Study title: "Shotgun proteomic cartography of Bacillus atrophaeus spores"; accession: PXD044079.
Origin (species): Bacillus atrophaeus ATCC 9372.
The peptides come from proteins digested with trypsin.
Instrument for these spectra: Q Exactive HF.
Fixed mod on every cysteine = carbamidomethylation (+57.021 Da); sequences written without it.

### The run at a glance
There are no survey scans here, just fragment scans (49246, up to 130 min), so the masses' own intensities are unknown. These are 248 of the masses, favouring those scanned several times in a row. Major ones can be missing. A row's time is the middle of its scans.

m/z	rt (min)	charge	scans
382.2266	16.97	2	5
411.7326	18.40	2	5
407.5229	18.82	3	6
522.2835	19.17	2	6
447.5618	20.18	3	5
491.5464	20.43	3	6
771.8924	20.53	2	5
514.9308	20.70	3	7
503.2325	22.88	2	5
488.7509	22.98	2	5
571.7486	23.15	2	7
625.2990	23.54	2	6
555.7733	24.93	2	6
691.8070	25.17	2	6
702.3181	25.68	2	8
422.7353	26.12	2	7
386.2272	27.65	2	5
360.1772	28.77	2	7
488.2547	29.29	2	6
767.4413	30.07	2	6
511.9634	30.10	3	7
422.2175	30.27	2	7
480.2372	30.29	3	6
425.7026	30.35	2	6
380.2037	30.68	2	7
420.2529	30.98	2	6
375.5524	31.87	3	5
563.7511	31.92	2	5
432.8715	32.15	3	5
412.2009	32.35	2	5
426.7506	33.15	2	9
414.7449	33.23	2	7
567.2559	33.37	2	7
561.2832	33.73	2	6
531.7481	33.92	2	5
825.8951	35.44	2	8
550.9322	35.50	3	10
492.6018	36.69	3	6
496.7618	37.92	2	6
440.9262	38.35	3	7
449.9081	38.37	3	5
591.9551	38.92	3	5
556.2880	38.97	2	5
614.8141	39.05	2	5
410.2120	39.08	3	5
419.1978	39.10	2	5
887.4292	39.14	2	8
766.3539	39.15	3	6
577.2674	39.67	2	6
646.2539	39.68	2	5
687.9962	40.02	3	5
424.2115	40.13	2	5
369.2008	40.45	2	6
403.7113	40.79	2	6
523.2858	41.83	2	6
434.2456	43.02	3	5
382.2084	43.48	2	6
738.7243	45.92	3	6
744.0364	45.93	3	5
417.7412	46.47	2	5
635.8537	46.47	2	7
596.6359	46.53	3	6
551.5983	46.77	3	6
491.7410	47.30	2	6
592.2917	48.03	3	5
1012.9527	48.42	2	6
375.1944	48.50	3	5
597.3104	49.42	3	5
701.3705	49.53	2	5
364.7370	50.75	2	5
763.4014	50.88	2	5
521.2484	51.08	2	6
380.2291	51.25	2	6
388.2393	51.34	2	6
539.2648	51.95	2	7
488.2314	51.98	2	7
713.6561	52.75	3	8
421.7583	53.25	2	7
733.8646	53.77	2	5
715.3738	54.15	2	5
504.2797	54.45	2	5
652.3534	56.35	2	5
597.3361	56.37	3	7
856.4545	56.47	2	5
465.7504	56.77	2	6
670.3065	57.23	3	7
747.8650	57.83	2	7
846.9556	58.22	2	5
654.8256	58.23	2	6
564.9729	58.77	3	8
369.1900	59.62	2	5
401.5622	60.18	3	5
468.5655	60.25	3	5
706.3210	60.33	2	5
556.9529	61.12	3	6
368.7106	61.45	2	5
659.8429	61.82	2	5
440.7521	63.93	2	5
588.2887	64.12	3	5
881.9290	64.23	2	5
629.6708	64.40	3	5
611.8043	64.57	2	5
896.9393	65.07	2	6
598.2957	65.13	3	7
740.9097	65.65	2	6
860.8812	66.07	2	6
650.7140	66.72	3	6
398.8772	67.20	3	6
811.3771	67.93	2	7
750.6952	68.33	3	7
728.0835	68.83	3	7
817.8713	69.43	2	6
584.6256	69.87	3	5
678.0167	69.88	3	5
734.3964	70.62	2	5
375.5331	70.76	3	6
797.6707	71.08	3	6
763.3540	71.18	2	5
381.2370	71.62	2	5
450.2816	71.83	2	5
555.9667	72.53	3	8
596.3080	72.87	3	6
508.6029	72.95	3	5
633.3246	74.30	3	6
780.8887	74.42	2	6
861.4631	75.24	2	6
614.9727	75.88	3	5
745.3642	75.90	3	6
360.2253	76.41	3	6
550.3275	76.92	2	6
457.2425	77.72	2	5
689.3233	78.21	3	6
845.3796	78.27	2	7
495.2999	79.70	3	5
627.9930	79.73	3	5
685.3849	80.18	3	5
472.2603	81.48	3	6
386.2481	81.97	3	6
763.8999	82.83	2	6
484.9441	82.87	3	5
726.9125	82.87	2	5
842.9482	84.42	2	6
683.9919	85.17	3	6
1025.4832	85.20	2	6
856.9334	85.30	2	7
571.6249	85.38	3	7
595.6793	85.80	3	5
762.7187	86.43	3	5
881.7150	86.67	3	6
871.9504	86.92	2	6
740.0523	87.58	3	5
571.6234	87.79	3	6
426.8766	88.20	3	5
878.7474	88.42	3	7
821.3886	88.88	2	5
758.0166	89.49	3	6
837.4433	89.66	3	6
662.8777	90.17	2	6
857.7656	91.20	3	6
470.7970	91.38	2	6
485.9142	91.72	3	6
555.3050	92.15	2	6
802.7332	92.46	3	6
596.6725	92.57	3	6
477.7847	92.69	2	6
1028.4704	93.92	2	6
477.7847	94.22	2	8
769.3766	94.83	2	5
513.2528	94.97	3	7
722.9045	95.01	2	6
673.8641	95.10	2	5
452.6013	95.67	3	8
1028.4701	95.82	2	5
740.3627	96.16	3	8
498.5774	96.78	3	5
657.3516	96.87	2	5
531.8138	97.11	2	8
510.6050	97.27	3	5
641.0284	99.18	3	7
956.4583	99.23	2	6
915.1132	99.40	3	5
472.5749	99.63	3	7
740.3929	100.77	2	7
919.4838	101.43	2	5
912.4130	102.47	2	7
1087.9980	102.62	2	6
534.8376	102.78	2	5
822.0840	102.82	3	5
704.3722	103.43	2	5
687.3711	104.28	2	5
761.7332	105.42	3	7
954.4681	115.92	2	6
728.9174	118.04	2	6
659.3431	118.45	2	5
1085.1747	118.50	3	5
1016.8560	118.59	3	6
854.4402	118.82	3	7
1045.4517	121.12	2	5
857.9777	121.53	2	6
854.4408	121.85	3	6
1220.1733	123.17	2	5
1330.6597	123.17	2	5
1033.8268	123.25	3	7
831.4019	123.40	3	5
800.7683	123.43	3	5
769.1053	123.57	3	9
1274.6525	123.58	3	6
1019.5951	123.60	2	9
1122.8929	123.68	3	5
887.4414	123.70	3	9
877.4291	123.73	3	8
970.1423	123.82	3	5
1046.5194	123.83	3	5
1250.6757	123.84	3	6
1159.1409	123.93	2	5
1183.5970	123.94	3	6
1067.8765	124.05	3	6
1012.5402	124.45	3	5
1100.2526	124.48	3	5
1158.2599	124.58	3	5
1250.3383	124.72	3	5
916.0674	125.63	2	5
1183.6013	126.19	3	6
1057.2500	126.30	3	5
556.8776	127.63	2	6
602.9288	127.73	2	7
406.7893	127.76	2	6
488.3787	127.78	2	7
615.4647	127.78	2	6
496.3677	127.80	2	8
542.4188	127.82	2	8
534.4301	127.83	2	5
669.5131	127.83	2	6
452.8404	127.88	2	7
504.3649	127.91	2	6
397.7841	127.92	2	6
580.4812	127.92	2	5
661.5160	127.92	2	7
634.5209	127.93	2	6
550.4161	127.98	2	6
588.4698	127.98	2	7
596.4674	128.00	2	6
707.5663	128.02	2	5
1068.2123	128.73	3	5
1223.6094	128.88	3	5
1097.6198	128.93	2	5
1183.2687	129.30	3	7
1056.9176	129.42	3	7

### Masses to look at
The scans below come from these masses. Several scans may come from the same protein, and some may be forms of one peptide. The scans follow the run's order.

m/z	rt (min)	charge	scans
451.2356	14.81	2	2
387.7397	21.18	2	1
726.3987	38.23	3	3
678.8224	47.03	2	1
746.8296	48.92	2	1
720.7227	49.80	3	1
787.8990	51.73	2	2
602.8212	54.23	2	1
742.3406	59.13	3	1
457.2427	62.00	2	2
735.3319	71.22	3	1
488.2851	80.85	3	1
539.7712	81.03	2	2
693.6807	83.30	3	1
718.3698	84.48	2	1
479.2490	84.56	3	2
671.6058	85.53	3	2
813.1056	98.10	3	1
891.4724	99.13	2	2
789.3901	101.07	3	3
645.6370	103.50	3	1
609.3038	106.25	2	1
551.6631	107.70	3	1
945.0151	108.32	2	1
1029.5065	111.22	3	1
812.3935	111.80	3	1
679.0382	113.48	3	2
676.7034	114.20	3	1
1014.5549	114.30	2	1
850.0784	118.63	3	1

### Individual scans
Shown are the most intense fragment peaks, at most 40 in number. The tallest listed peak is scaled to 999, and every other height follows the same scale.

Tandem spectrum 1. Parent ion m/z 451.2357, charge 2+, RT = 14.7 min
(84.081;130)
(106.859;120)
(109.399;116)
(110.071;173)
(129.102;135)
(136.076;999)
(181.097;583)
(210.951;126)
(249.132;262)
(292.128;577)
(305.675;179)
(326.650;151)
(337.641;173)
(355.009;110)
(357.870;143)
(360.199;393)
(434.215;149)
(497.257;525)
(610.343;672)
Peptide: YQIHGQR (confidence 0.98)
Peak assignments:
| m/z | ion |
|---|---|
| 110.071 | imm(H) |
| 136.076 | imm(Y) |
| 249.132 | y(4)++ |
| 292.128 | b(2) |
| 305.675 | y(5)++ |
| 360.199 | y(3) |
| 497.257 | y(4) |
| 610.343 | y(5) |

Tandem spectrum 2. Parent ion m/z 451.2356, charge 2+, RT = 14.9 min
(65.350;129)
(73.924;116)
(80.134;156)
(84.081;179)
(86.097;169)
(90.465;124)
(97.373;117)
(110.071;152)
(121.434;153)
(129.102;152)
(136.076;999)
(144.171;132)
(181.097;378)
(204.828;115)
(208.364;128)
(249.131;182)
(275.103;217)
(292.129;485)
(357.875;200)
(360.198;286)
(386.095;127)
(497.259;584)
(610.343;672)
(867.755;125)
Same precursor as scan 1 and at about the same time. The peaks in common include that scan's b(2), y(3), y(4), y(4)++ and y(5).
Peptide: YQIHGQR (confidence 0.98)
Peak assignments:
| m/z | ion |
|---|---|
| 86.097 | imm(L/I) |
| 110.071 | imm(H) |
| 136.076 | imm(Y) |
| 249.131 | y(4)++ |
| 275.103 | b(2)-NH3 |
| 292.129 | b(2) |
| 360.198 | y(3) |
| 497.259 | y(4) |
| 610.343 | y(5) |

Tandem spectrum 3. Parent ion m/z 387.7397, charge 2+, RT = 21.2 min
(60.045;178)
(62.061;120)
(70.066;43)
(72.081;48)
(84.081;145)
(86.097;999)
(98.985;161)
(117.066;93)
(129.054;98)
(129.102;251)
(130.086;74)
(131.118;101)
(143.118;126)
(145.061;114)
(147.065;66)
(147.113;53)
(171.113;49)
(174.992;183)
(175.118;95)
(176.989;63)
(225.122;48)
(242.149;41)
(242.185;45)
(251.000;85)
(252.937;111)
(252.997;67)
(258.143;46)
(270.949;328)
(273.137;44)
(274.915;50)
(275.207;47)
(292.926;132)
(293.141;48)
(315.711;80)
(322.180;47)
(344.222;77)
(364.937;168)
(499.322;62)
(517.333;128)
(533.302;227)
Peptide: SGLELKK (confidence 0.95)
Peak assignments:
| m/z | ion |
|---|---|
| 60.045 | a(1) |
| 84.081 | imm(K-NH3) |
| 86.097 | imm(L/I) |
| 117.066 | a(2) |
| 129.102 | y(1)-H2O |
| 130.086 | y(1)-NH3 |
| 145.061 | b(2) |
| 147.113 | y(1) |
| 258.143 | b(3) |
| 275.207 | y(2) |
| 315.711 | y(5)++ |
| 344.222 | y(6)++ |
| 499.322 | y(4)-H2O |
| 517.333 | y(4) |

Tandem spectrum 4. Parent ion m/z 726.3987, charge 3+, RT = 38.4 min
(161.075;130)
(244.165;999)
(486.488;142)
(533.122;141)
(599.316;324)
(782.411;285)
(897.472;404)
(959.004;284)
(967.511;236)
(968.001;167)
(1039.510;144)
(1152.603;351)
Peptide: QQRPSLNQSIKPQNQSVPK (confidence 0.60)
Peak assignments:
| m/z | ion |
|---|---|
| 244.165 | y(2) |
| 782.411 | y(7)-H2O |
| 897.472 | y(8) |
| 959.004 | b(17)-NH3++ |
| 967.511 | b(17)++ |
| 1039.510 | b(9) |
| 1152.603 | b(10) |

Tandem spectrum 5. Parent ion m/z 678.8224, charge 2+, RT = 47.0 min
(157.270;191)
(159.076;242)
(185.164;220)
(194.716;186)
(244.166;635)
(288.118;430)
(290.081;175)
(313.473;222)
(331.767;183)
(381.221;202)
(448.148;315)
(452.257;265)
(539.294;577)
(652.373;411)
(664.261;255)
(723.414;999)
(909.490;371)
Peptide: TGECWAISAHPK (confidence 0.99)
Peak assignments:
| m/z | ion |
|---|---|
| 159.076 | b(2) |
| 244.166 | y(2) |
| 288.118 | b(3) |
| 290.081 | int(EC) |
| 381.221 | y(3) |
| 448.148 | b(4) |
| 452.257 | y(4) |
| 539.294 | y(5) |
| 652.373 | y(6) |
| 723.414 | y(7) |
| 909.490 | y(8) |

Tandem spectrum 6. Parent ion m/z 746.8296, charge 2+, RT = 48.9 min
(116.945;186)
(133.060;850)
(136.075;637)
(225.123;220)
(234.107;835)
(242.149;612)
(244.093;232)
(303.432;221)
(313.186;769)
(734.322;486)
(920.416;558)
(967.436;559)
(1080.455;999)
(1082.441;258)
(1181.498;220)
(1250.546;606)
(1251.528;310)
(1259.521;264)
Peptide: VDHGTTIENYETN (confidence 0.90)
Peak assignments:
| m/z | ion |
|---|---|
| 133.060 | y(1) |
| 136.075 | imm(Y) |
| 234.107 | y(2) |
| 967.436 | b(9) |

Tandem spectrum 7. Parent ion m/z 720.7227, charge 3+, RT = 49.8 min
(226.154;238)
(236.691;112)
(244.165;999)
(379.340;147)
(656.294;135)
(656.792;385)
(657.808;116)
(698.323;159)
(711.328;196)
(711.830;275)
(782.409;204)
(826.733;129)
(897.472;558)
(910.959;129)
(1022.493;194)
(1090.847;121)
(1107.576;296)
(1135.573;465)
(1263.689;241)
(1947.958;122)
Peptide: (-17.03)-QQRPSLNQSIKPQNQSVPK (confidence 0.60)
Peak assignments:
| m/z | ion |
|---|---|
| 226.154 | y(2)-H2O |
| 244.165 | y(2) |
| 782.409 | y(7)-H2O |
| 897.472 | y(8) |
| 1022.493 | b(9) |
| 1107.576 | a(10) |
| 1135.573 | b(10) |
| 1263.689 | b(11) |

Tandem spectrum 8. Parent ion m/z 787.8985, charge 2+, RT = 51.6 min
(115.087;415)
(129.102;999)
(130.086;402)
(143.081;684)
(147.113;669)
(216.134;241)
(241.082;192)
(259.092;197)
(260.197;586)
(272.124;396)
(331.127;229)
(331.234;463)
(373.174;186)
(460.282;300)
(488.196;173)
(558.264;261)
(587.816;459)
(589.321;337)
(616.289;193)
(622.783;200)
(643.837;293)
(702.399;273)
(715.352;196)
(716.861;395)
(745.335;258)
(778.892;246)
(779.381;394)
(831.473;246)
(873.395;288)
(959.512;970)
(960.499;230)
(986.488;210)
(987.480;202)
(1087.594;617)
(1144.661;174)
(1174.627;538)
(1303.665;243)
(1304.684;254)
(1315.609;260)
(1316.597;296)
Peptide: AAEESKEQIEEALK (confidence 0.99)
Peak assignments:
| m/z | ion |
|---|---|
| 115.087 | a(2) |
| 129.102 | y(1)-H2O |
| 130.086 | y(1)-NH3 |
| 143.081 | b(2) |
| 147.113 | y(1) |
| 216.134 | int(SK) |
| 241.082 | int(EE-H2O) |
| 259.092 | int(EE) |
| 260.197 | y(2) |
| 272.124 | b(3) |
| 331.234 | y(3) |
| 373.174 | b(7)++ |
| 460.282 | y(4) |
| 488.196 | b(5) |
| 558.264 | b(10)++ |
| 587.816 | y(10)++ |
| 589.321 | y(5) |
| 616.289 | b(6) |
| 622.783 | b(11)++ |
| 643.837 | y(11)-NH3++ |
| 702.399 | y(6) |
| 716.861 | y(12)++ |
| 745.335 | b(7) |
| 778.892 | prec-H2O++ |
| 779.381 | prec-NH3++ |
| 873.395 | b(8) |
| 959.512 | y(8) |
| 986.488 | b(9) |
| 1087.594 | y(9) |
| 1174.627 | y(10) |
| 1303.665 | y(11) |
| 1315.609 | b(12) |

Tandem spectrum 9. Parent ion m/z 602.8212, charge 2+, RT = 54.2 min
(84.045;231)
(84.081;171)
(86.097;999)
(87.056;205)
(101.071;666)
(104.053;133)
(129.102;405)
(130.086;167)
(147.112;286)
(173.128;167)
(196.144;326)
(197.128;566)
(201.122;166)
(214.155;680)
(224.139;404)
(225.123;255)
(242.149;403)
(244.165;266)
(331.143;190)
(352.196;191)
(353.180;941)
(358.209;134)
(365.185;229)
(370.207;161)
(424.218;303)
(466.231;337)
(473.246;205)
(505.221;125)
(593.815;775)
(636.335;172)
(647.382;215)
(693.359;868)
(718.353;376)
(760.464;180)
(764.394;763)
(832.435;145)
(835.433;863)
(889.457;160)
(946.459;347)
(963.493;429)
Peptide: QLQAAGGITSMK (confidence 0.99)
Peak assignments:
| m/z | ion |
|---|---|
| 84.045 | imm(Q-NH3) |
| 84.081 | imm(K-NH3) |
| 86.097 | imm(L/I) |
| 101.071 | a(1) |
| 104.053 | imm(M) |
| 129.102 | y(1)-H2O |
| 130.086 | y(1)-NH3 |
| 147.112 | y(1) |
| 214.155 | a(2) |
| 224.139 | b(2)-H2O |
| 225.123 | b(2)-NH3 |
| 242.149 | b(2) |
| 352.196 | b(3)-H2O |
| 353.180 | b(3)-NH3 |
| 365.185 | y(3) |
| 370.207 | b(3) |
| 424.218 | b(4)-NH3 |
| 466.231 | y(4) |
| 473.246 | y(10)-H2O++ |
| 593.815 | prec-H2O++ |
| 636.335 | y(6) |
| 693.359 | y(7) |
| 764.394 | y(8) |
| 835.433 | y(9) |
| 946.459 | y(10)-NH3 |
| 963.493 | y(10) |

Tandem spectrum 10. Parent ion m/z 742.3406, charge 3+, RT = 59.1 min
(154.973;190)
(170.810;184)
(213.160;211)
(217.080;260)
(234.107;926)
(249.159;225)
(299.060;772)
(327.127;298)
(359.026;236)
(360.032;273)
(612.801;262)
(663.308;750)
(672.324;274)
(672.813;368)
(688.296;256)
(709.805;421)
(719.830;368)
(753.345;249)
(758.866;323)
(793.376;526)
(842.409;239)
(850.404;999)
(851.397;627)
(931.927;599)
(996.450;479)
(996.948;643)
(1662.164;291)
Peptide: YLNGERVDHGTTIENYETN (confidence 0.90)
Peak assignments:
| m/z | ion |
|---|---|
| 217.080 | y(2)-NH3 |
| 234.107 | y(2) |
| 249.159 | a(2) |
| 663.308 | b(12)-H2O++ |
| 672.324 | b(12)++ |
| 688.296 | y(12)-H2O++ |
| 793.376 | b(14)++ |
| 850.404 | b(15)++ |
| 931.927 | b(16)++ |
| 996.450 | b(17)++ |
| 996.948 | b(17)++ M+1 |

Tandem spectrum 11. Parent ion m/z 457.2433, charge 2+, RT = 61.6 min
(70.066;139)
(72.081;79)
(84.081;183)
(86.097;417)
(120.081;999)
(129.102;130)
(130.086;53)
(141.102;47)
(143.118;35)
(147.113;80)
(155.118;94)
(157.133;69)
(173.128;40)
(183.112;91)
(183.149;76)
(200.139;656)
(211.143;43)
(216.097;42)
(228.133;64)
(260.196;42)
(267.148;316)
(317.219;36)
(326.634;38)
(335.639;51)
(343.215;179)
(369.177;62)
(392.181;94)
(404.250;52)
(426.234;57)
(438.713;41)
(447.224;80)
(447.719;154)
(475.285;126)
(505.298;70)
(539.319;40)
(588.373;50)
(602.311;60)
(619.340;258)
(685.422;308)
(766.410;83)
Peptide: FFNTSGLK (confidence 0.99)
Peak assignments:
| m/z | ion |
|---|---|
| 84.081 | imm(K-NH3) |
| 86.097 | imm(L/I) |
| 120.081 | imm(F) |
| 129.102 | y(1)-H2O |
| 130.086 | y(1)-NH3 |
| 147.113 | y(1) |
| 216.097 | int(NT) |
| 260.196 | y(2) |
| 267.148 | a(2) |
| 317.219 | y(3) |
| 404.250 | y(4) |
| 505.298 | y(5) |
| 602.311 | y(6)-NH3 |
| 619.340 | y(6) |
| 766.410 | y(7) |

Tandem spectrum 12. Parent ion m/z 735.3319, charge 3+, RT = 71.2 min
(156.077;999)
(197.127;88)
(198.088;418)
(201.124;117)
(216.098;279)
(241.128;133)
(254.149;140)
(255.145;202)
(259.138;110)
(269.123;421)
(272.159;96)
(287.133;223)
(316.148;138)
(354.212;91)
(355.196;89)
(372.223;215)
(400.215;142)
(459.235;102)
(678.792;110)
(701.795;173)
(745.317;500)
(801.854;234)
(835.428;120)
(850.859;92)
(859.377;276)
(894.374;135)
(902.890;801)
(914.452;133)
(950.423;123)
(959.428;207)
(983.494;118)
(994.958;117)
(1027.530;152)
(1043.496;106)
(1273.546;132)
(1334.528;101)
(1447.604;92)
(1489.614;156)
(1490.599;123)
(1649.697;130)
Peptide: AGSALSDISEDDENGRQGFVH (confidence 0.99)
Peak assignments:
| m/z | ion |
|---|---|
| 156.077 | y(1) |
| 198.088 | b(3)-H2O |
| 201.124 | int(LS) |
| 216.098 | b(3) |
| 254.149 | int(SAL-H2O) |
| 255.145 | y(2) |
| 259.138 | a(4) |
| 269.123 | b(4)-H2O |
| 272.159 | int(SAL) |
| 287.133 | b(4) |
| 316.148 | int(LSD) |
| 372.223 | a(5) |
| 400.215 | b(5) |
| 459.235 | y(4) |
| 701.795 | y(12)++ |
| 745.317 | y(13)++ |
| 801.854 | y(14)++ |
| 850.859 | y(15)-NH3++ |
| 859.377 | y(15)++ |
| 894.374 | y(16)-NH3++ |
| 902.890 | y(16)++ |
| 914.452 | y(8) |
| 950.423 | y(17)-H2O++ |
| 959.428 | y(17)++ |
| 994.958 | y(18)++ |
| 1043.496 | y(9) |
| 1273.546 | y(11) |
| 1489.614 | y(13) |

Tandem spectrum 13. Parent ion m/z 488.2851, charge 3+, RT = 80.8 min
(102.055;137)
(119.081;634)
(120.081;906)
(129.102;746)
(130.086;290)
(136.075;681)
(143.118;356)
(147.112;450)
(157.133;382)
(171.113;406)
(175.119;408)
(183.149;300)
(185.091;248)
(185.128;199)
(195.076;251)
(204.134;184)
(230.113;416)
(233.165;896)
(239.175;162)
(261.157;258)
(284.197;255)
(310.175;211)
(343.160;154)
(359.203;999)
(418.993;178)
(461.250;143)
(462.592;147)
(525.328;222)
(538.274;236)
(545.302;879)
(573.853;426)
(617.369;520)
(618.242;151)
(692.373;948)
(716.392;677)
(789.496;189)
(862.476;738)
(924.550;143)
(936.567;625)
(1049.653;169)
Peptide: TQSPIFLRPIYK (confidence 0.99)
Peak assignments:
| m/z | ion |
|---|---|
| 120.081 | imm(F) |
| 129.102 | y(1)-H2O |
| 130.086 | y(1)-NH3 |
| 136.075 | imm(Y) |
| 147.112 | y(1) |
| 230.113 | b(2) |
| 310.175 | y(2) |
| 525.328 | y(8)++ |
| 573.853 | y(9)++ |
| 617.369 | y(10)++ |
| 789.496 | y(6) |
| 936.567 | y(7) |
| 1049.653 | y(8) |

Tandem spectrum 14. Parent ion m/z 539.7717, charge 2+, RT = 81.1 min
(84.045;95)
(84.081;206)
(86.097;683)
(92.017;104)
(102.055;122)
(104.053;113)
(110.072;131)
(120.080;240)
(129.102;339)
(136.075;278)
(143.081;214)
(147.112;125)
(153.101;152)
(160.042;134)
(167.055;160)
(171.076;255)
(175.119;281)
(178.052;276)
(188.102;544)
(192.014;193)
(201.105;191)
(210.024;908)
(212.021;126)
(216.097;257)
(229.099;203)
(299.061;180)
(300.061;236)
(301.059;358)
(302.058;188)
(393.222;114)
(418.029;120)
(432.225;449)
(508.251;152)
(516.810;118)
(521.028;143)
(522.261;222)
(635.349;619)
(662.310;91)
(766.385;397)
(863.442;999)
Peptide: NTPMLEAFR (confidence 0.99)
Peak assignments:
| m/z | ion |
|---|---|
| 84.045 | imm(E-H2O) |
| 86.097 | imm(L/I) |
| 102.055 | imm(E) |
| 104.053 | imm(M) |
| 120.080 | imm(F) |
| 175.119 | y(1) |
| 188.102 | a(2) |
| 201.105 | int(PM-CO) |
| 216.097 | b(2) |
| 229.099 | int(PM) |
| 393.222 | y(3) |
| 432.225 | y(7)++ |
| 522.261 | y(4) |
| 635.349 | y(5) |
| 766.385 | y(6) |
| 863.442 | y(7) |

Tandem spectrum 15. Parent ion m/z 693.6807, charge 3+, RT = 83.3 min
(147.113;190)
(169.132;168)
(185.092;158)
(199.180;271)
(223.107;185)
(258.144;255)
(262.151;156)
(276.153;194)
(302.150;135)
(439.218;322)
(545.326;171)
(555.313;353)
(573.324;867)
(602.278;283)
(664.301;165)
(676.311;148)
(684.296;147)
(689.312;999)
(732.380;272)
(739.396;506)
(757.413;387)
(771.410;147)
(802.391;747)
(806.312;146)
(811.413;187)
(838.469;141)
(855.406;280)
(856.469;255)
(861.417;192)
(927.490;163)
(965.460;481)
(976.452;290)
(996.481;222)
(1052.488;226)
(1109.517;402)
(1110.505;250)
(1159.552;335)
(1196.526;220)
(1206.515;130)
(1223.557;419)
Peptide: KTETIPSVNGSYLSYYEK (confidence 0.99)
Peak assignments:
| m/z | ion |
|---|---|
| 147.113 | y(1) |
| 185.092 | int(PS) |
| 258.144 | y(2)-H2O |
| 276.153 | y(2) |
| 439.218 | y(3) |
| 545.326 | a(5) |
| 555.313 | b(5)-H2O |
| 573.324 | b(5) |
| 602.278 | y(4) |
| 689.312 | y(5) |
| 739.396 | b(7)-H2O |
| 757.413 | b(7) |
| 802.391 | y(6) |
| 838.469 | b(8)-H2O |
| 856.469 | b(8) |
| 965.460 | y(7) |
| 1052.488 | y(8) |
| 1109.517 | y(9) |
| 1206.515 | y(10)-NH3 |
| 1223.557 | y(10) |

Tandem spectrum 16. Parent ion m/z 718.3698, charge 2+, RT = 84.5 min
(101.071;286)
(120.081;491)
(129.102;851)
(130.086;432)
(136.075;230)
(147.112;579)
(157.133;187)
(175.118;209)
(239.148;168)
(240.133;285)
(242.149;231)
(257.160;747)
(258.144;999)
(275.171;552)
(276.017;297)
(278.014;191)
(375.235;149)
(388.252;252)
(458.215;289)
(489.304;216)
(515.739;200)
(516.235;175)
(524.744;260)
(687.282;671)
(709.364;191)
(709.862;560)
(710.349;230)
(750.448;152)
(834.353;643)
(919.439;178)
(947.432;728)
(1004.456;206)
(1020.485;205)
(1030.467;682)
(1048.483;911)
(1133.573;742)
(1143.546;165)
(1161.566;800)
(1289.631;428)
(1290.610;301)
Peptide: RWDNDFLTIQK (confidence 0.99)
Peak assignments:
| m/z | ion |
|---|---|
| 101.071 | imm(Q) |
| 120.081 | imm(F) |
| 129.102 | y(1)-H2O |
| 130.086 | y(1)-NH3 |
| 147.112 | y(1) |
| 242.149 | int(IQ) |
| 257.160 | y(2)-H2O |
| 258.144 | y(2)-NH3 |
| 275.171 | y(2) |
| 375.235 | y(6)++ |
| 388.252 | y(3) |
| 458.215 | b(3) |
| 489.304 | y(4) |
| 515.739 | b(8)-H2O++ |
| 516.235 | b(8)-NH3++ |
| 524.744 | b(8)++ |
| 687.282 | b(5) |
| 709.364 | prec-H2O++ |
| 709.862 | prec-NH3++ |
| 834.353 | b(6) |
| 919.439 | a(7) |
| 947.432 | b(7) |
| 1020.485 | a(8) |
| 1030.467 | b(8)-H2O |
| 1048.483 | b(8) |
| 1133.573 | a(9) |
| 1143.546 | b(9)-H2O |
| 1161.566 | b(9) |
| 1289.631 | b(10) |

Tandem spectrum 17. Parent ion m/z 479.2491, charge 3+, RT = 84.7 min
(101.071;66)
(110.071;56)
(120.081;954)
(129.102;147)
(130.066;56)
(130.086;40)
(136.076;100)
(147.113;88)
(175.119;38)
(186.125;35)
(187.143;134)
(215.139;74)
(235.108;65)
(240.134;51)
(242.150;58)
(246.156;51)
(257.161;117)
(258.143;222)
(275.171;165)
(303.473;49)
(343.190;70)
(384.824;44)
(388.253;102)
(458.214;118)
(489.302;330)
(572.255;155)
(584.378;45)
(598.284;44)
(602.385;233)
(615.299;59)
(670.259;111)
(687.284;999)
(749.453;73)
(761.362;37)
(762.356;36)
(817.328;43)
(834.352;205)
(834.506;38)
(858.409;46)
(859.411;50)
Same neutral mass as scan 16, at another charge and at about the same time. Recurring here: that scan's b(3), b(5), b(6), y(1), y(2), y(3) and y(4).
Peptide: RWDNDFLTIQK (confidence 0.99)
Peak assignments:
| m/z | ion |
|---|---|
| 101.071 | imm(Q) |
| 120.081 | imm(F) |
| 129.102 | y(1)-H2O |
| 130.086 | y(1)-NH3 |
| 147.113 | y(1) |
| 187.143 | int(LT-CO) |
| 215.139 | int(LT) |
| 242.150 | int(IQ) |
| 257.161 | y(2)-H2O |
| 258.143 | y(2)-NH3 |
| 275.171 | y(2) |
| 343.190 | b(2) |
| 388.253 | y(3) |
| 458.214 | b(3) |
| 489.302 | y(4) |
| 572.255 | b(4) |
| 584.378 | y(5)-H2O |
| 602.385 | y(5) |
| 670.259 | b(5)-NH3 |
| 687.284 | b(5) |
| 749.453 | y(6) |
| 817.328 | b(6)-NH3 |
| 834.352 | b(6) |

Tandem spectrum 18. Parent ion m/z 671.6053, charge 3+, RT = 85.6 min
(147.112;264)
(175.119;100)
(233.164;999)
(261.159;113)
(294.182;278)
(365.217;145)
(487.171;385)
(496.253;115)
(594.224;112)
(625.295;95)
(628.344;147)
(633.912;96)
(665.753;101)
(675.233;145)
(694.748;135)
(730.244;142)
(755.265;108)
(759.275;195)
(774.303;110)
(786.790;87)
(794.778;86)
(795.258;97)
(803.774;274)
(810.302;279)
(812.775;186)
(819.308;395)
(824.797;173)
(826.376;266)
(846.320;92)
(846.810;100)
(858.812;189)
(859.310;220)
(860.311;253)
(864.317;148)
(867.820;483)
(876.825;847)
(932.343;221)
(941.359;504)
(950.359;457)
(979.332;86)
Peptide: unidentified

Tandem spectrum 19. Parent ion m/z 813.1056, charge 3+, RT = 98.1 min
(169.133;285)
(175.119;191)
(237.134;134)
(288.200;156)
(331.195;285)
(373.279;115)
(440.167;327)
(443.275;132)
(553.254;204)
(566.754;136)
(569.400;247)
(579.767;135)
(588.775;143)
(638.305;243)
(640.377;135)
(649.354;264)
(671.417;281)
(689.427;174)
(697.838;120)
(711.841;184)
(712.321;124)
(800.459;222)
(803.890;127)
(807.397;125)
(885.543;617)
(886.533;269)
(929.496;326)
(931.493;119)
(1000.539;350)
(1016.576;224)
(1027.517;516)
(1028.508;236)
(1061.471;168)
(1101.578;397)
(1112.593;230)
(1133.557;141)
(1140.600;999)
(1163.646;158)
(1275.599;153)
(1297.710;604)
Peptide: IADSIREGNALPVTAEEGINVIR (confidence 0.90)
Peak assignments:
| m/z | ion |
|---|---|
| 175.119 | y(1) |
| 288.200 | y(2) |
| 649.354 | y(12)++ |
| 671.417 | y(6) |
| 800.459 | y(7) |
| 929.496 | y(8) |
| 1000.539 | y(9) |
| 1027.517 | b(10) |
| 1101.578 | y(10) |
| 1140.600 | b(11) |
| 1297.710 | y(12) |
Probable co-eluting peptide: VHTPHGSFDTPVFMPVGTLATVK [z=3] - b(2) 237.134, y(9) 885.543, y(10) 1016.576, y(11) 1163.646, b(12) 1275.599

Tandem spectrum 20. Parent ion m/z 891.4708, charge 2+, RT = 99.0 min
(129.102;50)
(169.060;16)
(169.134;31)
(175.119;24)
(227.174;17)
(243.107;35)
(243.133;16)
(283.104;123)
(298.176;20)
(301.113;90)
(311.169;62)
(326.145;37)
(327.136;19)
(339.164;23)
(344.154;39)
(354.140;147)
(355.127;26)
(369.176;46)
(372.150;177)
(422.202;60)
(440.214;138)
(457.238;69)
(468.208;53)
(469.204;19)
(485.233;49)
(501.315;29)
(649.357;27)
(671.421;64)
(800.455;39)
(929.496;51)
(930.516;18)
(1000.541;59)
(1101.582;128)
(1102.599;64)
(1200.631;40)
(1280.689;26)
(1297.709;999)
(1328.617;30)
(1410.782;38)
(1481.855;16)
Relative to scan 19, the neutral mass is about 655.37 Da lighter. Shared peaks include scan 19's y(1), y(6), y(7), y(8), y(9), y(10), y(12) and y(12)++. Moved by the same mass: scan 19's b(10) to 372.150 (b(4) here), b(11) to 485.233 (b(5) here).
Peptide: EGNALPVTAEEGINVIR (confidence 0.99)
Peak assignments:
| m/z | ion |
|---|---|
| 169.060 | b(2)-H2O |
| 175.119 | y(1) |
| 243.107 | int(GNA) |
| 283.104 | b(3)-H2O |
| 298.176 | int(PVT) |
| 301.113 | b(3) |
| 344.154 | a(4) |
| 354.140 | b(4)-H2O |
| 355.127 | b(4)-NH3 |
| 372.150 | b(4) |
| 457.238 | a(5) |
| 468.208 | b(5)-NH3 |
| 485.233 | b(5) |
| 501.315 | y(4) |
| 649.357 | y(12)++ |
| 671.421 | y(6) |
| 800.455 | y(7) |
| 929.496 | y(8) |
| 1000.541 | y(9) |
| 1101.582 | y(10) |
| 1280.689 | y(12)-NH3 |
| 1297.709 | y(12) |
| 1410.782 | y(13) |

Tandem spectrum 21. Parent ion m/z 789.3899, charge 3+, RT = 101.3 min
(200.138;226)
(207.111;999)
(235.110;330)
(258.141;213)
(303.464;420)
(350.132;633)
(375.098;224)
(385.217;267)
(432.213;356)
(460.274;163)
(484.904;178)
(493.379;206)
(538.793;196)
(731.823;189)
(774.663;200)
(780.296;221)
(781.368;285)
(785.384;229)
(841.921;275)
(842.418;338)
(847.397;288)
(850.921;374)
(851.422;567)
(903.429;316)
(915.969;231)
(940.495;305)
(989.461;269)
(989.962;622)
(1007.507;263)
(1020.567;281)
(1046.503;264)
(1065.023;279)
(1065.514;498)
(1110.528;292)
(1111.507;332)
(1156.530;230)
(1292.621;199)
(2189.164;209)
Peptide: unassigned

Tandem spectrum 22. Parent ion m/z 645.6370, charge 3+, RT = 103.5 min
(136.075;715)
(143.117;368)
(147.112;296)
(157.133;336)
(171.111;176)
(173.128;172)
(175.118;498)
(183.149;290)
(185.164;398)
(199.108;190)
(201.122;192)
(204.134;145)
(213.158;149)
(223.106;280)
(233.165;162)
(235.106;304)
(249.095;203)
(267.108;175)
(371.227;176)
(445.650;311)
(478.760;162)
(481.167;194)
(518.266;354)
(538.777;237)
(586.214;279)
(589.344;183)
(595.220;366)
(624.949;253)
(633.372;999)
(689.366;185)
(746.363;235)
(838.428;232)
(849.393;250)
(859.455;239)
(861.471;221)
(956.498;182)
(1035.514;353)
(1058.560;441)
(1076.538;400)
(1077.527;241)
Peptide: HTSQPADDALDIPTFLR, carrying a calcium ion in place of two protons (+37.947 Da) at an undetermined site (confidence 0.40)
Peak assignments:
| m/z | ion |
|---|---|
| 175.118 | y(1) |
| 445.650 | b(8)++ |
| 481.167 | b(9)++ |
| 586.214 | b(11)-H2O++ |
| 595.220 | b(11)++ |
| 633.372 | y(5) |
| 861.471 | y(7) |

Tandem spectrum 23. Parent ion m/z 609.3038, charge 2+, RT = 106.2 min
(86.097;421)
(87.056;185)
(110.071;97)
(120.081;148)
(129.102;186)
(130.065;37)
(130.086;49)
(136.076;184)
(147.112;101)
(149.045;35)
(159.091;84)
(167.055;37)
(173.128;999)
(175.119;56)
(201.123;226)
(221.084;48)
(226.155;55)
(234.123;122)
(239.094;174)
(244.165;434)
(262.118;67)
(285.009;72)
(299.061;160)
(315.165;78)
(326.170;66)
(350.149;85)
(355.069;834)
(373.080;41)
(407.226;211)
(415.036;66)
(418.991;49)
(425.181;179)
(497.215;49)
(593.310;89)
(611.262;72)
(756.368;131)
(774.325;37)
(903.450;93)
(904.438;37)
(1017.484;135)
Peptide: SLNFYWYPK (confidence 0.99)
Peak assignments:
| m/z | ion |
|---|---|
| 86.097 | imm(L/I) |
| 87.056 | imm(N) |
| 120.081 | imm(F) |
| 129.102 | y(1)-H2O |
| 130.086 | y(1)-NH3 |
| 136.076 | imm(Y) |
| 147.112 | y(1) |
| 159.091 | imm(W) |
| 173.128 | a(2) |
| 201.123 | b(2) |
| 226.155 | y(2)-H2O |
| 234.123 | int(NF-CO) |
| 244.165 | y(2) |
| 262.118 | int(NF) |
| 315.165 | b(3) |
| 350.149 | int(YW) |
| 407.226 | y(3) |
| 425.181 | int(NFY) |
| 497.215 | int(FYW) |
| 593.310 | y(4) |
| 611.262 | int(NFYW) |
| 756.368 | y(5) |
| 1017.484 | y(7) |

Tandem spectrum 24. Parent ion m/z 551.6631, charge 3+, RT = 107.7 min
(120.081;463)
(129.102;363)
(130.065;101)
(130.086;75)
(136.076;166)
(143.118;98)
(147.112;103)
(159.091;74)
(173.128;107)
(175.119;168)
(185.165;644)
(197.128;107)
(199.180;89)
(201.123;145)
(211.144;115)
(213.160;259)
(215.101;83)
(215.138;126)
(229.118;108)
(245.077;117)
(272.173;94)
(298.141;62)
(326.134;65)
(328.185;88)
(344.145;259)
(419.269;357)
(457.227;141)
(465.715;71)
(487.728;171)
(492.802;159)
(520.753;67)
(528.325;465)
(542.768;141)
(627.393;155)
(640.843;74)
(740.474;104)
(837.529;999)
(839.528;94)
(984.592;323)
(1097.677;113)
Peptide: VLEDVIFPLVPQKR (confidence 0.99)
Peak assignments:
| m/z | ion |
|---|---|
| 120.081 | imm(F) |
| 175.119 | y(1) |
| 185.165 | a(2) |
| 197.128 | int(VP) |
| 211.144 | int(PL) |
| 213.160 | b(2) |
| 215.101 | int(DV) |
| 245.077 | int(ED) |
| 326.134 | int(EDV-H2O) |
| 328.185 | int(DVI) |
| 344.145 | int(EDV) |
| 419.269 | y(7)++ |
| 457.227 | b(4) |
| 492.802 | y(8)++ |
| 528.325 | y(4) |
| 627.393 | y(5) |
| 740.474 | y(6) |
| 837.529 | y(7) |
| 984.592 | y(8) |
| 1097.677 | y(9) |

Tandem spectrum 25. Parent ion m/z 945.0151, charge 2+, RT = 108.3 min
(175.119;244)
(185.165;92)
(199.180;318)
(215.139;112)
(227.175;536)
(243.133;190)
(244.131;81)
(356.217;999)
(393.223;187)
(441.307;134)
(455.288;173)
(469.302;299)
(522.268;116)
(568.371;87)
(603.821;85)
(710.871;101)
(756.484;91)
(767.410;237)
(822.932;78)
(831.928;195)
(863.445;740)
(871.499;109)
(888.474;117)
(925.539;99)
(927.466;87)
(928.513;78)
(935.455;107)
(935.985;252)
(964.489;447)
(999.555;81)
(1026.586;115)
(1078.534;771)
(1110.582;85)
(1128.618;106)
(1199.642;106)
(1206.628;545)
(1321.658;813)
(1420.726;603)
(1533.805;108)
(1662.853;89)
Compared with scan 14, this peptide measures about 810.49 Da heavier. The peaks in common include scan 14's y(1), y(3), y(4) and y(7). Moved by the same mass: that scan's b(2) to 1026.586 (b(9) here).
Peptide: ILEIVDKNTPMLEAFR (confidence 0.99)
Peak assignments:
| m/z | ion |
|---|---|
| 175.119 | y(1) |
| 199.180 | a(2) |
| 215.139 | int(LE-CO) |
| 227.175 | b(2) |
| 243.133 | int(LE) |
| 244.131 | int(DK) |
| 356.217 | b(3) |
| 393.223 | y(3) |
| 441.307 | a(4) |
| 455.288 | int(LEIV) |
| 469.302 | b(4) |
| 522.268 | y(4) |
| 568.371 | b(5) |
| 603.821 | y(10)++ |
| 710.871 | y(12)++ |
| 767.410 | y(13)++ |
| 822.932 | y(14)-H2O++ |
| 831.928 | y(14)++ |
| 863.445 | y(7) |
| 888.474 | y(15)++ |
| 925.539 | b(8) |
| 964.489 | y(8) |
| 1026.586 | b(9) |
| 1078.534 | y(9) |
| 1206.628 | y(10) |
| 1321.658 | y(11) |
| 1420.726 | y(12) |
| 1533.805 | y(13) |
| 1662.853 | y(14) |

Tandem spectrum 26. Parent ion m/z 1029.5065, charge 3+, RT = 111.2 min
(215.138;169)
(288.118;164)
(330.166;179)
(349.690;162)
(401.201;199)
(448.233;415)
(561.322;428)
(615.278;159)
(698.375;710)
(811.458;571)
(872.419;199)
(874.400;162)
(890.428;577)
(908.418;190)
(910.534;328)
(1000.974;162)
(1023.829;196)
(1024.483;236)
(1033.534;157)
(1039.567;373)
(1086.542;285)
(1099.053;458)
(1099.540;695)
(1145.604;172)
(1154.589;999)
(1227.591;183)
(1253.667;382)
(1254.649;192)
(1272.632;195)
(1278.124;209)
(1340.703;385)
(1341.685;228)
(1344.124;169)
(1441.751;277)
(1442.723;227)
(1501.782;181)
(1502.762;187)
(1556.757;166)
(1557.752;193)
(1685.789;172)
Peptide: ITDAMTKEPVSVEEDTSVDEVLHLMAAR (confidence 0.99)
Peak assignments:
| m/z | ion |
|---|---|
| 215.138 | b(2) |
| 288.118 | int(TDA) |
| 330.166 | b(3) |
| 349.690 | y(6)++ |
| 401.201 | b(4) |
| 448.233 | y(4) |
| 561.322 | y(5) |
| 615.278 | b(6)-H2O |
| 698.375 | y(6) |
| 811.458 | y(7) |
| 872.419 | b(8)-H2O |
| 890.428 | b(8) |
| 908.418 | b(17)-H2O++ |
| 910.534 | y(8) |
| 1000.974 | y(18)++ |
| 1023.829 | prec-NH3+++ |
| 1024.483 | b(19)++ |
| 1039.567 | y(9) |
| 1086.542 | b(10) |
| 1099.053 | y(20)++ |
| 1154.589 | y(10) |
| 1227.591 | y(22)++ |
| 1253.667 | y(11) |
| 1254.649 | b(12)-H2O |
| 1272.632 | b(12) |
| 1278.124 | y(23)++ |
| 1340.703 | y(12) |
| 1441.751 | y(13) |
| 1556.757 | y(14) |
| 1557.752 | y(14) M+1 |
| 1685.789 | y(15) |

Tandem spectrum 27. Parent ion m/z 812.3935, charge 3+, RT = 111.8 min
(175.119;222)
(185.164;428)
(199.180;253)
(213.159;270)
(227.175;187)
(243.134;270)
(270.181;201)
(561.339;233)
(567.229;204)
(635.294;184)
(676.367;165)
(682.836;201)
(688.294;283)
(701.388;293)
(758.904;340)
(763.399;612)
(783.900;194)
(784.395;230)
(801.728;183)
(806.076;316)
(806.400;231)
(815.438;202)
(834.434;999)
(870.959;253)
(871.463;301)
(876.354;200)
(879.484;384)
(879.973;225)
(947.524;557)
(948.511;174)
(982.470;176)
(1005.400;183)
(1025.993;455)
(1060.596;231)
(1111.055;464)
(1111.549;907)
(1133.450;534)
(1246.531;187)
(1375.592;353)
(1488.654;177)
Peptide: LYHMSEDEQLELLASDGMLLK (confidence 0.90)
Peak assignments:
| m/z | ion |
|---|---|
| 199.180 | int(LL-CO) |
| 227.175 | int(LL) |
| 243.134 | int(LE) |
| 561.339 | y(5) |
| 567.229 | b(9)++ |
| 676.367 | y(6) |
| 688.294 | b(11)++ |
| 763.399 | y(7) |
| 806.400 | prec-H2O+++ |
| 834.434 | y(8) |
| 876.354 | b(7) |
| 947.524 | y(9) |
| 1005.400 | b(8) |
| 1060.596 | y(10) |
| 1133.450 | b(9) |
| 1246.531 | b(10) |
| 1375.592 | b(11) |
| 1488.654 | b(12) |

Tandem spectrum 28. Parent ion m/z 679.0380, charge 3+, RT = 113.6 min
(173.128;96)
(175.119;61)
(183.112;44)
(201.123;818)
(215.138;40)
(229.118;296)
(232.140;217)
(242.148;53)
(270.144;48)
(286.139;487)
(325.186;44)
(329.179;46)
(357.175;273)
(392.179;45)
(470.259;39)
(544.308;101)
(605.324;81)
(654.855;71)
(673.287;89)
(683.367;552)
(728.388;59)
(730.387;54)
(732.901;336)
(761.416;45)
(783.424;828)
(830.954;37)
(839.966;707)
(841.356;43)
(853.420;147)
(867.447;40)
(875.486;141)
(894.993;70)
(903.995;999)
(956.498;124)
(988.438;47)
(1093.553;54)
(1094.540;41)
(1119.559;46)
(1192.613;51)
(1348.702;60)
Peptide: DLGALTVGVVTRPFTFEGR (confidence 0.99)
Peak assignments:
| m/z | ion |
|---|---|
| 175.119 | y(1) |
| 201.123 | a(2) |
| 215.138 | int(LT) |
| 229.118 | b(2) |
| 232.140 | y(2) |
| 242.148 | int(LGA) |
| 286.139 | b(3) |
| 329.179 | a(4) |
| 357.175 | b(4) |
| 470.259 | b(5) |
| 605.324 | y(10)++ |
| 654.855 | y(11)++ |
| 683.367 | y(12)++ |
| 732.901 | y(13)++ |
| 783.424 | y(14)++ |
| 830.954 | y(15)-H2O++ |
| 839.966 | y(15)++ |
| 853.420 | y(7) |
| 875.486 | y(16)++ |
| 894.993 | y(17)-H2O++ |
| 903.995 | y(17)++ |
| 1192.613 | y(10)-NH3 |
| 1348.702 | y(12)-NH3 |

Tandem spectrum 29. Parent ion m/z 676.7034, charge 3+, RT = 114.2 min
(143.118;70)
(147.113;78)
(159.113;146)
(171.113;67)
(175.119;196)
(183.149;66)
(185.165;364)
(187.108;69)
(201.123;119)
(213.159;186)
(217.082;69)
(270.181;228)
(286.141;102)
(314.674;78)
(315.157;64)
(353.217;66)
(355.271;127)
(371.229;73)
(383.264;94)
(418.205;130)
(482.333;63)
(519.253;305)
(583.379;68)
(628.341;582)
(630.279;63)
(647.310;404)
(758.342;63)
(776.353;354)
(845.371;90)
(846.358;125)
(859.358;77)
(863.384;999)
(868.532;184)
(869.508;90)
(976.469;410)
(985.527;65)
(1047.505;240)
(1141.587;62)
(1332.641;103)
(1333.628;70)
Peptide: LVGIVTLGDLALSEQTNER (confidence 0.99)
Peak assignments:
| m/z | ion |
|---|---|
| 143.118 | int(GI-CO) |
| 171.113 | int(GI) |
| 175.119 | y(1) |
| 185.165 | a(2) |
| 201.123 | int(VT) |
| 213.159 | b(2) |
| 217.082 | int(SE) |
| 270.181 | b(3) |
| 286.141 | int(LGD) |
| 315.157 | y(5)-H2O++ |
| 355.271 | a(4) |
| 371.229 | int(GIVT) |
| 383.264 | b(4) |
| 418.205 | y(3) |
| 482.333 | b(5) |
| 519.253 | y(4) |
| 583.379 | b(6) |
| 630.279 | y(5)-NH3 |
| 647.310 | y(5) |
| 758.342 | y(6)-H2O |
| 776.353 | y(6) |
| 845.371 | y(7)-H2O |
| 846.358 | y(7)-NH3 |
| 863.384 | y(7) |
| 976.469 | y(8) |
| 1047.505 | y(9) |
| 1332.641 | y(12) |

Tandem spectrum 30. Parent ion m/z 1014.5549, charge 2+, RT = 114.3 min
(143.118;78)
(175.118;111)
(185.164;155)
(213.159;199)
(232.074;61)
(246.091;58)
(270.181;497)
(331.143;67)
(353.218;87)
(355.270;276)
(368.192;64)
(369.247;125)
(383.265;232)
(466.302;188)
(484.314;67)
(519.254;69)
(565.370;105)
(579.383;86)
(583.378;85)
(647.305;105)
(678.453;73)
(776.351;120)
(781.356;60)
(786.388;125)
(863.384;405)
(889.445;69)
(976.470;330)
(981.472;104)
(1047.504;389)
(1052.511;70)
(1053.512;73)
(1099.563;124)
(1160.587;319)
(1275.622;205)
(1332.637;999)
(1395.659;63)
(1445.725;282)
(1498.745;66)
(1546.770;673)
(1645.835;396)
Same neutral mass as scan 29, at another charge and at about the same time. Recurring here: that scan's y(1), y(4), y(5), y(6), y(7), y(8), y(9) and y(12).
Peptide: LVGIVTLGDLALSEQTNER (confidence 0.99)
Peak assignments:
| m/z | ion |
|---|---|
| 175.118 | y(1) |
| 185.164 | a(2) |
| 213.159 | b(2) |
| 270.181 | b(3) |
| 355.270 | a(4) |
| 369.247 | int(VGIV) |
| 383.265 | b(4) |
| 519.254 | y(4) |
| 565.370 | b(6)-H2O |
| 583.378 | b(6) |
| 647.305 | y(5) |
| 678.453 | b(7)-H2O |
| 776.351 | y(6) |
| 863.384 | y(7) |
| 976.470 | y(8) |
| 1047.504 | y(9) |
| 1160.587 | y(10) |
| 1275.622 | y(11) |
| 1332.637 | y(12) |
| 1445.725 | y(13) |
| 1546.770 | y(14) |
| 1645.835 | y(15) |

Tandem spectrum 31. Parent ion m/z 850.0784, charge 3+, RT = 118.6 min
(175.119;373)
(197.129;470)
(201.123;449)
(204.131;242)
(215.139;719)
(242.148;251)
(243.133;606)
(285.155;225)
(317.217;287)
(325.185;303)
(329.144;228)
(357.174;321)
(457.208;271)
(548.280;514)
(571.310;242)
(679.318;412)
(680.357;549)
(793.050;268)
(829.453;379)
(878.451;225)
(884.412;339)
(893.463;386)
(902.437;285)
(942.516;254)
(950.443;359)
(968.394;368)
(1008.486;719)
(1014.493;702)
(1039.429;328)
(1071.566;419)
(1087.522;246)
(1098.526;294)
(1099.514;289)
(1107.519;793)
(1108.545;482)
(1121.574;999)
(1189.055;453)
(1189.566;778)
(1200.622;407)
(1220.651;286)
Peptide: ELMTADLQYCTVLDNVYEAAVK selected as M+2 (confidence 0.90)
Peak assignments:
| m/z | ion |
|---|---|
| 215.139 | a(2) |
| 242.148 | int(AAV) |
| 243.133 | b(2) |
| 317.217 | y(3) |
| 329.144 | int(DNV) |
| 357.174 | int(DLQ) |
| 457.208 | b(4)-H2O |
| 680.357 | y(6) |
| 884.412 | b(8)-H2O |
| 893.463 | y(8) |
| 902.437 | b(8) |
| 1008.486 | y(9) |
| 1121.574 | y(10) |
| 1220.651 | y(11) |

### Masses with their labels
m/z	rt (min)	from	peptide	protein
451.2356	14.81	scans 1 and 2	YQIHGQR	Oxidoreductase (A0ABM5M1E2)
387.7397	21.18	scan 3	SGLELKK	Oxidoreductase with thioredoxin domain (A0ABN3ZE97)
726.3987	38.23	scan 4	QQRPSLNQSIKPQNQSVPK (uncertain)	ftsZ, if the peptide is right
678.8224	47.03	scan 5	TGECWAISAHPK	Mannose-6-phosphate isomerase (A0ABM5M1M9)
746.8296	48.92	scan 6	VDHGTTIENYETN	rsbW
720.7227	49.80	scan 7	(-17.03)-QQRPSLNQSIKPQNQSVPK (uncertain)	ftsZ, if the peptide is right
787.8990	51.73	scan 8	AAEESKEQIEEALK	ftsZ
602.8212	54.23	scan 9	QLQAAGGITSMK	ftsZ
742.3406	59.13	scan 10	YLNGERVDHGTTIENYETN	rsbW
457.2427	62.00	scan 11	FFNTSGLK	Oxidoreductase with thioredoxin domain (A0ABN3ZE97)
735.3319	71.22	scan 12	AGSALSDISEDDENGRQGFVH	Oxidoreductase (A0ABM5LW65)
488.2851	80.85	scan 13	TQSPIFLRPIYK	Mannose-6-phosphate isomerase (A0ABM5M1M9)
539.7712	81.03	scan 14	NTPMLEAFR	ftsZ
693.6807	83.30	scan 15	KTETIPSVNGSYLSYYEK	Oxidoreductase (A0ABM5M1E2)
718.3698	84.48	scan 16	RWDNDFLTIQK	Oxidoreductase (A0ABM5M1E2)
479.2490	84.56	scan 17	RWDNDFLTIQK	Oxidoreductase (A0ABM5M1E2)
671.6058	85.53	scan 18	unassigned	-
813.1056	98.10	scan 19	IADSIREGNALPVTAEEGINVIR	Oxidoreductase (A0ABM5M1E2)
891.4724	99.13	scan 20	EGNALPVTAEEGINVIR	Oxidoreductase (A0ABM5M1E2)
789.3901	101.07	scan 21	unassigned	-
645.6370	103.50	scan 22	HTSQPADDALDIPTFLR with a calcium ion in place of two protons (+37.947 Da) (unlocalised) (only a guess)	ftsZ, if the peptide is right
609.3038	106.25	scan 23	SLNFYWYPK	Oxidoreductase with thioredoxin domain (A0ABN3ZE97)
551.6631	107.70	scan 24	VLEDVIFPLVPQKR	3-hydroxybutyrate dehydrogenase (A0ABM5M2P7)
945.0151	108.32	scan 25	ILEIVDKNTPMLEAFR	ftsZ
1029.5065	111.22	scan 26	ITDAMTKEPVSVEEDTSVDEVLHLMAAR	Oxidoreductase (A0ABM5LW65)
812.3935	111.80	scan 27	LYHMSEDEQLELLASDGMLLK	Oxidoreductase with thioredoxin domain (A0ABN3ZE97)
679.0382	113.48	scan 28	DLGALTVGVVTRPFTFEGR	ftsZ
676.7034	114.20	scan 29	LVGIVTLGDLALSEQTNER	Oxidoreductase (A0ABM5LW65)
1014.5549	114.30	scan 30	LVGIVTLGDLALSEQTNER	Oxidoreductase (A0ABM5LW65)
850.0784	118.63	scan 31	ELMTADLQYCTVLDNVYEAAVK selected as M+2	Oxidoreductase (A0ABM5LW65)

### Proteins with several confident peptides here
- Scans 1, 2, 15, 16, 17, 19 and 20: 5 peptides of Oxidoreductase (BATR1942_14725, A0ABM5M1E2). These scans cover residues 124-134, 237-243 and 289-329 of its 348 residues.
- Scans 3, 11, 23 and 27: 4 peptides of Oxidoreductase with thioredoxin domain (BATR1942_14325, A0ABN3ZE97). These scans cover residues 2-10, 50-64 and 74-94 of its 118 residues.
- Scans 5 and 13: 2 peptides of Mannose-6-phosphate isomerase (BATR1942_15780, A0ABM5M1M9). These scans cover residues 2-13 and 35-46 of its 316 residues.
- Scans 6 and 10: 2 peptides of Serine-protein kinase RsbW (rsbW, A0ABN3ZH76). These scans cover residues 142-160 of its 160 residues.
- Scans 8, 9, 14, 25 and 28: 5 peptides of Cell division protein FtsZ (ftsZ, A0ABM5LVY4). These scans cover residues 81-94, 123-141, 144-155 and 169-184 of its 381 residues. Scans 4, 7 and 22 may belong here too.
- Scans 12, 26, 29, 30 and 31: 4 peptides of Oxidoreductase (BATR1942_05250, A0ABM5LW65). These scans cover residues 6-27, 70-97 and 110-149 of its 149 residues.